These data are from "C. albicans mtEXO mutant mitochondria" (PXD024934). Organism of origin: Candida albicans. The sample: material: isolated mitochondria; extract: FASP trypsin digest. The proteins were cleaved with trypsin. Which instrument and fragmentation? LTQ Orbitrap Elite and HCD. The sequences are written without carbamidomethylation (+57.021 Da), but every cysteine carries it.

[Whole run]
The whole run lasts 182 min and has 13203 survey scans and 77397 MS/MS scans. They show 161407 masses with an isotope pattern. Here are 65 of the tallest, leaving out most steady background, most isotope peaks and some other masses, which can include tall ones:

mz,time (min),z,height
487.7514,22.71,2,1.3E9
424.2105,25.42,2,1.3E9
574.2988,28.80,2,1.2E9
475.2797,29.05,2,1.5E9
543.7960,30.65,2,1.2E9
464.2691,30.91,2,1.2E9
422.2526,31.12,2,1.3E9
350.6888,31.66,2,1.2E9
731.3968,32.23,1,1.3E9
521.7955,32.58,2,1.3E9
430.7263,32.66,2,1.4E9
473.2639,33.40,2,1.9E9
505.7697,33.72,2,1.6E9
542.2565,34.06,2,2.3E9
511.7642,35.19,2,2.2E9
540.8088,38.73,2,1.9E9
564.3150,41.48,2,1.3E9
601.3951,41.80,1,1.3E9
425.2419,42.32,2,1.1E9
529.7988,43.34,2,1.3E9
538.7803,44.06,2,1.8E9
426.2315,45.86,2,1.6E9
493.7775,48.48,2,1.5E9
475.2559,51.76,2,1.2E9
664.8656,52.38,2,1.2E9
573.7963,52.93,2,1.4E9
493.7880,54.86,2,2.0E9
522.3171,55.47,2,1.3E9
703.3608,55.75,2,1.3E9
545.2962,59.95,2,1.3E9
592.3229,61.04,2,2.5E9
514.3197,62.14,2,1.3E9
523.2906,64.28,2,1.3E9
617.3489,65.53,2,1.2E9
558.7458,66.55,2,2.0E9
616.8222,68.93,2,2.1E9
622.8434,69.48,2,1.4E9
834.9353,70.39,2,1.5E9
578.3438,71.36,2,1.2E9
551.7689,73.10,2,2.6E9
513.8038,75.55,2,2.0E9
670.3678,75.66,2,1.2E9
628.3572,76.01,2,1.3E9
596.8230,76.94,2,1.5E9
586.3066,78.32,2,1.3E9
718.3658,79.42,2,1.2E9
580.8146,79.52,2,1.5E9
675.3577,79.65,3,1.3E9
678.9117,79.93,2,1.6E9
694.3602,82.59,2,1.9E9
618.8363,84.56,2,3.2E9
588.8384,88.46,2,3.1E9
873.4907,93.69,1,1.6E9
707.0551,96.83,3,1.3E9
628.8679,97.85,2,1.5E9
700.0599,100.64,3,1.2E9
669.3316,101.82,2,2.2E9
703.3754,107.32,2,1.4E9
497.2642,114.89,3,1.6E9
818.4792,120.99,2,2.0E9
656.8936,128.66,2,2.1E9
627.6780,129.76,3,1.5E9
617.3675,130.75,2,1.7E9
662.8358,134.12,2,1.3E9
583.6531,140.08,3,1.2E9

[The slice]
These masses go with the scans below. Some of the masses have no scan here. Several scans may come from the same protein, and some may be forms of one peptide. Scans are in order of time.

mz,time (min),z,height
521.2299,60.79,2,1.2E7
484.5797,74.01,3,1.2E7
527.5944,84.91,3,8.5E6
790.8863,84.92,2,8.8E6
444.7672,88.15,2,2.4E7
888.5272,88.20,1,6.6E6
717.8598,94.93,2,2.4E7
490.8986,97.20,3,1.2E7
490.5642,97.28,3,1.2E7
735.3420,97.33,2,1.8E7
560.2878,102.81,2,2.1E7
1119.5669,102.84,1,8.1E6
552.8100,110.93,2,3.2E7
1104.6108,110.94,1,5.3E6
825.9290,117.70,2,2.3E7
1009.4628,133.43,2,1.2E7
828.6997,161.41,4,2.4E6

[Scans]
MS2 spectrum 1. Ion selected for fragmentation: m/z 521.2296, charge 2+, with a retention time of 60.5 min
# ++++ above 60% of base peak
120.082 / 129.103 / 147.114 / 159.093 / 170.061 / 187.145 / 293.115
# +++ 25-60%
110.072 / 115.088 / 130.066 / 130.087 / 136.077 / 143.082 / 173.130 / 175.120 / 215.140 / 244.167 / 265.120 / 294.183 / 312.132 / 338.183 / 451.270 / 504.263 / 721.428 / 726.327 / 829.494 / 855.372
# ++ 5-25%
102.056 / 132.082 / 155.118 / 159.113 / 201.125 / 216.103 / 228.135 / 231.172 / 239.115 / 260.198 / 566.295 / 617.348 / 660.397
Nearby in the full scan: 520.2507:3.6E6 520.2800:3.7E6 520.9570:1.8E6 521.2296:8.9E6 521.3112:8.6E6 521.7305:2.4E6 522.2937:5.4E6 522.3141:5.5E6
Peptide: WECDYIR
Confidence: 99%
Close rivals: nothing close
What each peak is:
Imm-E 102.056
Imm-Y 136.077
Imm-W 159.093
y1+ 175.120
y3+ 451.270
y4+ 566.295
y5+ 726.327
y6+ 855.372

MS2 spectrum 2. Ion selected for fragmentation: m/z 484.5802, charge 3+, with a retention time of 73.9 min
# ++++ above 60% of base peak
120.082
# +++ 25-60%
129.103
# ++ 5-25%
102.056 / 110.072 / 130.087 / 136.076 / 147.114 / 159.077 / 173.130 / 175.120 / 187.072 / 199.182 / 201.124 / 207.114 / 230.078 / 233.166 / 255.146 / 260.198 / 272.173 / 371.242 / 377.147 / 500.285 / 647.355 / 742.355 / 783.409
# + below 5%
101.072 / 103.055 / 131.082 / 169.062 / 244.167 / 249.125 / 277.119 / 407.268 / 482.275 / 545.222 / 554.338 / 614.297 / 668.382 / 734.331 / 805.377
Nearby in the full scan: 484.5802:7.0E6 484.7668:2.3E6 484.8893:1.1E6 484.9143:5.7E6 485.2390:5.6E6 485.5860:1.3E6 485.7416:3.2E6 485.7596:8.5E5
Peptide: FLKDDDAFEVPR
Confidence: 99%
Close rivals: nothing close
What each peak is:
Imm-E 102.056
Imm-F 120.082
internal-DA-CO 159.077
y1+ 175.120
internal-DA 187.072
a2+ 233.166
internal-FE-CO 249.125
y2-NH3+ 255.146
y2+ 272.173
internal-FE 277.119
y3+ 371.242
y4-H2O+ 482.275
y4+ 500.285
y5+ 647.355
b7+ 805.377

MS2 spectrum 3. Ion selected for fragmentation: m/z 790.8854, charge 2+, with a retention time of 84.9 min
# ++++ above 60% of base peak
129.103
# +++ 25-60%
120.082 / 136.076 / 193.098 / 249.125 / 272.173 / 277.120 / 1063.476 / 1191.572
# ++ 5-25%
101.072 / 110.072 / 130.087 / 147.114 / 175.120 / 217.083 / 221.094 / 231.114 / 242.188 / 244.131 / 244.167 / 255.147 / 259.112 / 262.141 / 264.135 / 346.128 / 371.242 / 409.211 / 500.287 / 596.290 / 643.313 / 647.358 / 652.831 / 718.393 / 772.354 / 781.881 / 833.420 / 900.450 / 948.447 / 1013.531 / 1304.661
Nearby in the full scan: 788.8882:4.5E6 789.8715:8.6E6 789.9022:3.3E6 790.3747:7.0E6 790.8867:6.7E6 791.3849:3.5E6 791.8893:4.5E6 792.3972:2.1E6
Compared with scan 2, this peptide measures about 129.04 Da heavier. Recurring here: that scan's y1+, y2+, y3+, y4+ and y5+.
Peptide: EFLKDDDAFEVPR
Confidence: 99%
Close rivals: nothing close
What each peak is:
Imm-F 120.082
y1+ 175.120
internal-LK 242.188
internal-KD 244.131
a2+ 249.125
y2-NH3+ 255.147
b2-H2O+ 259.112
y2+ 272.173
b2+ 277.120
y3+ 371.242
y4+ 500.287
y10++ 596.290
y5+ 647.358
y11++ 652.831
y6+ 718.393
precursor-H2O++ 781.881
y7+ 833.420
y8+ 948.447
y9+ 1063.476
y10+ 1191.572
y11+ 1304.661
Likely co-fragmented peptide: GYSEELKESFFDK, 2+, precursor 789.87. Ions: y1+ 147.114, b2+ 221.094, y2+ 262.141, y3+ 409.211, y5+ 643.313, y6+ 772.354, y7+ 900.450, y8+ 1013.531

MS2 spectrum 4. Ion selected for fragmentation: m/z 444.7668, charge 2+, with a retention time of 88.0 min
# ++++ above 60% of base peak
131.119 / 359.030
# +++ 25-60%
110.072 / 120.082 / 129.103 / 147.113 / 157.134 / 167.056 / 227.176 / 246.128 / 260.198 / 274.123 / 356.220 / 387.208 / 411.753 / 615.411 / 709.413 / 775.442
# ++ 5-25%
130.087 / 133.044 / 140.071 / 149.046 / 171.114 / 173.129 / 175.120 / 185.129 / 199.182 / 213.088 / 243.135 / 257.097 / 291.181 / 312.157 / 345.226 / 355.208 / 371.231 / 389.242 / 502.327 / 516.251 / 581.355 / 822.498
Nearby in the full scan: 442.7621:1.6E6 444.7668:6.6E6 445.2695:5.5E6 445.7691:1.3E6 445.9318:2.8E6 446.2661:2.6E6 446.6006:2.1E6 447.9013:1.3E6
Peptide: LCLLEIK
Confidence: 99%
Close rivals: nothing close
What each peak is:
y1-H2O+ 129.103
y1-NH3+ 130.087
Imm-C(cam) 133.044
y1+ 147.113
a2+ 246.128
y2+ 260.198
b2+ 274.123
internal-LLE 356.220
y3-H2O+ 371.231
b3+ 387.208
y3+ 389.242
y4+ 502.327
internal-CLLE 516.251
y5+ 615.411
y6+ 775.442

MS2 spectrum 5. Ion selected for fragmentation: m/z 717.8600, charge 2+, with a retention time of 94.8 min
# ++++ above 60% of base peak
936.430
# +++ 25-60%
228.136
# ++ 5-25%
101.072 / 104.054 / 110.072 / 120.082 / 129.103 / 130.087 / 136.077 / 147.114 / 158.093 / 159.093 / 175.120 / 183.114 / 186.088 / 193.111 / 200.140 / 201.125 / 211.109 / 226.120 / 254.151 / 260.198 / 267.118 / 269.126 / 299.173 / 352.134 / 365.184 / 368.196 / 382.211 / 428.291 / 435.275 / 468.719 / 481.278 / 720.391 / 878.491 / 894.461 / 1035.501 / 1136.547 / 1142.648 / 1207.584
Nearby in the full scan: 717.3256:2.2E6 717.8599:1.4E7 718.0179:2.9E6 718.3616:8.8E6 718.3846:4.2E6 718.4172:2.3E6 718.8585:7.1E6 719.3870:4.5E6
Peptide: LNATVPCEDLFR
Confidence: 99%
Close rivals: nothing close
What each peak is:
Imm-F 120.082
y1-NH3+ 158.093
y1+ 175.120
internal-TV-H2O 183.114
internal-NA 186.088
a2+ 200.140
internal-TV 201.125
b2-NH3+ 211.109
b2+ 228.136
b3+ 299.173
b4-H2O+ 382.211
y3+ 435.275
y7++ 468.719
b5-H2O+ 481.278
y7+ 936.430
y8+ 1035.501
y9+ 1136.547
y10+ 1207.584

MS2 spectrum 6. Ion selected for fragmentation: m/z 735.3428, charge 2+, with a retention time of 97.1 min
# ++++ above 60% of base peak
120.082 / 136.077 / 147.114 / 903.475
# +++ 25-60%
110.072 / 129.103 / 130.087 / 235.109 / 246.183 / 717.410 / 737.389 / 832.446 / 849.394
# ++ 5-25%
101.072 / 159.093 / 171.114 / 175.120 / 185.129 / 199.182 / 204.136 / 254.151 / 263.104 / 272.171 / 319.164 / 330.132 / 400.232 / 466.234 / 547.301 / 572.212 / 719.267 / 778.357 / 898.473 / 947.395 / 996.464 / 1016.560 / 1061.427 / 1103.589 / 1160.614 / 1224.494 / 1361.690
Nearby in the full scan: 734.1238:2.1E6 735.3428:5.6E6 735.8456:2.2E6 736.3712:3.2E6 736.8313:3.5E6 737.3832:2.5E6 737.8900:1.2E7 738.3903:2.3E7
Peptide: DFGDHFIDNYVK
Confidence: 99%
Close rivals: nothing close
What each peak is:
Imm-H 110.072
Imm-F 120.082
y1-H2O+ 129.103
y1-NH3+ 130.087
Imm-Y 136.077
y1+ 147.114
a2+ 235.109
y2+ 246.183
b2+ 263.104
b5+ 572.212
y7+ 898.473
b8+ 947.395
b9+ 1061.427
b10+ 1224.494

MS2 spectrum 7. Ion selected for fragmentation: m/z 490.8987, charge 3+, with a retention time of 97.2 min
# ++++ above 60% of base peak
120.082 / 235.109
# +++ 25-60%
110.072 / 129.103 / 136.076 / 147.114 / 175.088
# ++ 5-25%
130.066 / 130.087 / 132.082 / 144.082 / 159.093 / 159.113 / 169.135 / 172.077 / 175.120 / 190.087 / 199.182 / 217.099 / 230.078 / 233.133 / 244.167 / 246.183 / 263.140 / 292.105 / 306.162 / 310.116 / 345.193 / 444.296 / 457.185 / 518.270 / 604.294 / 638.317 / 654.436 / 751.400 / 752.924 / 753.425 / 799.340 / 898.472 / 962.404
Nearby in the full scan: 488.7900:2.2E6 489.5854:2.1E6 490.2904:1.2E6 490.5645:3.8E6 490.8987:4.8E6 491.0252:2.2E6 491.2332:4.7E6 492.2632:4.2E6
Peptide: DFGDHFIDNYVK picked at isotope +1
Confidence: 99%
Close rivals: nothing close
What each peak is:
Imm-H 110.072
Imm-F 120.082
y1-H2O+ 129.103
y1-NH3+ 130.087
Imm-Y 136.076
y1+ 147.114
internal-DN 230.078
a2+ 235.109
y2+ 246.183
internal-YV 263.140
internal-GDH 310.116
internal-FGDH 457.185
y8++ 518.270
y10++ 604.294
y5+ 638.317
y6+ 751.400
y7+ 898.472

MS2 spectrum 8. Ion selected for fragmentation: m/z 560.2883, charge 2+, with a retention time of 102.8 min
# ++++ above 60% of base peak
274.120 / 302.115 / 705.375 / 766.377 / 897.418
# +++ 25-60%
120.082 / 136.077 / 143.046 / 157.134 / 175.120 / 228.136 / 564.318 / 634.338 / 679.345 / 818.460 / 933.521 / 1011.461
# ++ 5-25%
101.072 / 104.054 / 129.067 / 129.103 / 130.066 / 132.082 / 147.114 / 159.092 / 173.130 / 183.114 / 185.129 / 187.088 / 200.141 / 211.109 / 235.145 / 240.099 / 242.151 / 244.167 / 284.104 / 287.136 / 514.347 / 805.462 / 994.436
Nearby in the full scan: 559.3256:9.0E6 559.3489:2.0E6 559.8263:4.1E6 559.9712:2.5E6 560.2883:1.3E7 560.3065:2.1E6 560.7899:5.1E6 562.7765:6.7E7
Peptide: DWIATNIMR
Confidence: 99%
Close rivals: nothing close
What each peak is:
Imm-M 104.054
Imm-W 159.092
y1+ 175.120
a2+ 274.120
b2-H2O+ 284.104
internal-ATN 287.136
b2+ 302.115
y5+ 634.338
y6+ 705.375
y7+ 818.460

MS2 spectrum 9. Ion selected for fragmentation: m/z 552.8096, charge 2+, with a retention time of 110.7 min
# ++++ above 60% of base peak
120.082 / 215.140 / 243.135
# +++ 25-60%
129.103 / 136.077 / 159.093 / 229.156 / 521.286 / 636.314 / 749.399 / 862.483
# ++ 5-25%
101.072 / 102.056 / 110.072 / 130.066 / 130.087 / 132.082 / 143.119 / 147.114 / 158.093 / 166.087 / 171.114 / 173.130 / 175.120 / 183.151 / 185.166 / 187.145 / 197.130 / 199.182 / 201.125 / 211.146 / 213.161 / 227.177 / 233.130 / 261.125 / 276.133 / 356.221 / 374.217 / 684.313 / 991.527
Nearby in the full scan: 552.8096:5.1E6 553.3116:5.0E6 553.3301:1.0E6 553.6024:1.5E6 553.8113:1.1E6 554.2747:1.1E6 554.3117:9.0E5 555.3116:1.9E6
Peptide: IELLDFGAAR
Confidence: 99%
Close rivals: nothing close
What each peak is:
Imm-E 102.056
Imm-F 120.082
y1-NH3+ 158.093
y1+ 175.120
internal-LL-CO 199.182
a2+ 215.140
internal-LL 227.177
b2+ 243.135
internal-FGA 276.133
b3+ 356.221
y4+ 374.217
y5+ 521.286
y6+ 636.314
y7+ 749.399
y8+ 862.483
y9+ 991.527

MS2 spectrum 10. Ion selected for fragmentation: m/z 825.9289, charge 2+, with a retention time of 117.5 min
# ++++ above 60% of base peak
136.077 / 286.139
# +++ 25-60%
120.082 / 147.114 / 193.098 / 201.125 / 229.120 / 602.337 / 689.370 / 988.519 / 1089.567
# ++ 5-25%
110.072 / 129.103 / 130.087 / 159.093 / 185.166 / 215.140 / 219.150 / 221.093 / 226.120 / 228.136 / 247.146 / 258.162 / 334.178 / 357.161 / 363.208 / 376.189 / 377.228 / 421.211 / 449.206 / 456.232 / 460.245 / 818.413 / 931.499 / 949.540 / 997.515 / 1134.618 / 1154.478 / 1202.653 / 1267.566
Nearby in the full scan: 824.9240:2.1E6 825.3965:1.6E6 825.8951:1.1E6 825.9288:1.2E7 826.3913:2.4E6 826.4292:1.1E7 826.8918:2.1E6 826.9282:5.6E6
Peptide: DLGYLTGLESPQMVK
Confidence: 99%
Close rivals: nothing close
What each peak is:
y1-H2O+ 129.103
y1-NH3+ 130.087
Imm-Y 136.077
y1+ 147.114
internal-GY-CO 193.098
a2+ 201.125
internal-LT 215.140
internal-GY 221.093
internal-PQ 226.120
b2+ 229.120
b3+ 286.139
internal-LGY 334.178
internal-PQM 357.161
y3+ 377.228
a4+ 421.211
b4+ 449.206
internal-PQMV 456.232
y5+ 602.337
y6+ 689.370
y7+ 818.413
y8+ 931.499
y9+ 988.519
y10+ 1089.567
y11+ 1202.653

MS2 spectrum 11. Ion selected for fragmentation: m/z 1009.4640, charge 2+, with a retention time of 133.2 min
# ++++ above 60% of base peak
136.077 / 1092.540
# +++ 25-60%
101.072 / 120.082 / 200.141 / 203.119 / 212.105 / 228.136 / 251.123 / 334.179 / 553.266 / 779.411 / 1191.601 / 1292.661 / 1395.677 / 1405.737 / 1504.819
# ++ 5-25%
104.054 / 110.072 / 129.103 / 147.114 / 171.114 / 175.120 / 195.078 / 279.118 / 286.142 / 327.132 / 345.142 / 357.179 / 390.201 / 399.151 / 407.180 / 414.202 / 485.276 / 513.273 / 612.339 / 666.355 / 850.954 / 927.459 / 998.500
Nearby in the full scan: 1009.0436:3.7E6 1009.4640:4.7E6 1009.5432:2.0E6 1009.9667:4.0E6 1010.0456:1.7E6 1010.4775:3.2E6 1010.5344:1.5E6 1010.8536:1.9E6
Peptide: FMQTDPNWANFLYNEK
Confidence: 99%
Close rivals: nothing close
What each peak is:
Imm-Q 101.072
Imm-M 104.054
Imm-F 120.082
y1-H2O+ 129.103
Imm-Y 136.077
y1+ 147.114
a2+ 251.123
b2+ 279.118
internal-DPN 327.132
internal-QTD 345.142
y3+ 390.201
b3+ 407.180
y4+ 553.266
y5+ 666.355
y7+ 927.459
y8+ 998.500
y11+ 1395.677
Likely co-fragmented peptide: NIEGVVLTVPTDFTEVQR, 2+, precursor 1009.04. Ions: y1+ 175.120, b2+ 228.136, b3+ 357.179, b4+ 414.202, b5+ 513.273, b6+ 612.339, y6+ 779.411, y9+ 1092.540, y11+ 1292.661, y12+ 1405.737, y13+ 1504.819

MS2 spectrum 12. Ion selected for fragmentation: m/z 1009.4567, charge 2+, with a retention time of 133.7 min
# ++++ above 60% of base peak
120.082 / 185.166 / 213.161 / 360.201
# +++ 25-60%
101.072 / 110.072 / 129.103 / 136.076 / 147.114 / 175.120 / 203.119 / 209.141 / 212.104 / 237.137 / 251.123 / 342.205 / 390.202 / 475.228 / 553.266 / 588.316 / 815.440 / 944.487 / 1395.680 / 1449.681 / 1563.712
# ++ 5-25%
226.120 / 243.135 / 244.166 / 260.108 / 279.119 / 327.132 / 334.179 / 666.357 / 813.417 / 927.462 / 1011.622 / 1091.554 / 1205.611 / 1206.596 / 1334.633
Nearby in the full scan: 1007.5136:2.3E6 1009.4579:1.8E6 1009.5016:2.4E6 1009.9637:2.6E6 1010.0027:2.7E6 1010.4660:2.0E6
The same precursor as scan 11. Recurring here: scan 11's b2+, y1+, y3+, y4+, y5+, y7+ and y11+.
Peptide: FMQTDPNWANFLYNEK
Confidence: 90%
Close rivals: nothing close
What each peak is:
Imm-Q 101.072
Imm-F 120.082
y1-H2O+ 129.103
Imm-Y 136.076
y1+ 147.114
a2+ 251.123
b2+ 279.119
internal-DPN 327.132
y3+ 390.202
y4+ 553.266
y5+ 666.357
y6+ 813.417
y7+ 927.462
y11+ 1395.680

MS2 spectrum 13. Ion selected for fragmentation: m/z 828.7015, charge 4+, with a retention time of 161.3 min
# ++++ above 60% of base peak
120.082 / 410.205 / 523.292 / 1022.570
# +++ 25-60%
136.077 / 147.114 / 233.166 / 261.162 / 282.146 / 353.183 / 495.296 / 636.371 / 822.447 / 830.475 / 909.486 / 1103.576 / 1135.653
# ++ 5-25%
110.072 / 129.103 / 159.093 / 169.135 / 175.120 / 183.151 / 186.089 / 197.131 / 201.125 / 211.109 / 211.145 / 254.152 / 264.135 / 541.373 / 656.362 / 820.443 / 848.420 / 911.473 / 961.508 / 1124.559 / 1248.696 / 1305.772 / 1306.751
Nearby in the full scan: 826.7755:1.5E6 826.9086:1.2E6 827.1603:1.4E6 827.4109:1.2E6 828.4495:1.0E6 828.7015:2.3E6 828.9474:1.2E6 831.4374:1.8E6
Peptide: unknown

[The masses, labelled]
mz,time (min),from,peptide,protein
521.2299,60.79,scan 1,WECDYIR,ABC1
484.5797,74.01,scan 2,FLKDDDAFEVPR,ABC1
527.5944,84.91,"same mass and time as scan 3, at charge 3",EFLKDDDAFEVPR,ABC1
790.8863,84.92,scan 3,EFLKDDDAFEVPR,ABC1
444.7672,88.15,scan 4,LCLLEIK,ABC1
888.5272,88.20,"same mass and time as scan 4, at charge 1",LCLLEIK,ABC1
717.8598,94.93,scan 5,LNATVPCEDLFR,ABC1
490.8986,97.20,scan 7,DFGDHFIDNYVK picked at isotope +1,ABC1
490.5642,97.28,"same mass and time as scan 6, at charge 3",DFGDHFIDNYVK,ABC1
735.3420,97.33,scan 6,DFGDHFIDNYVK,ABC1
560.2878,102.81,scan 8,DWIATNIMR,ABC1
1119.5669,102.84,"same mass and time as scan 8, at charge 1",DWIATNIMR,ABC1
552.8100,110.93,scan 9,IELLDFGAAR,ABC1
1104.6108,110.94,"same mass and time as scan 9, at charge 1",IELLDFGAAR,ABC1
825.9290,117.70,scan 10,DLGYLTGLESPQMVK,ABC1
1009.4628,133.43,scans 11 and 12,FMQTDPNWANFLYNEK,ABC1
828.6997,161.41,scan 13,unknown,-

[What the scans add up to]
- Scans 1, 2, 3, 4, 5, 6, 7, 8, 9, 10, 11 and 12: 10 peptides of Protein kinase (ABC1, A0A1D8PCI9). These scans cover residues 326-332, 342-354, 386-401, 405-420, 424-445, 464-478 and 548-559 of its 566 residues.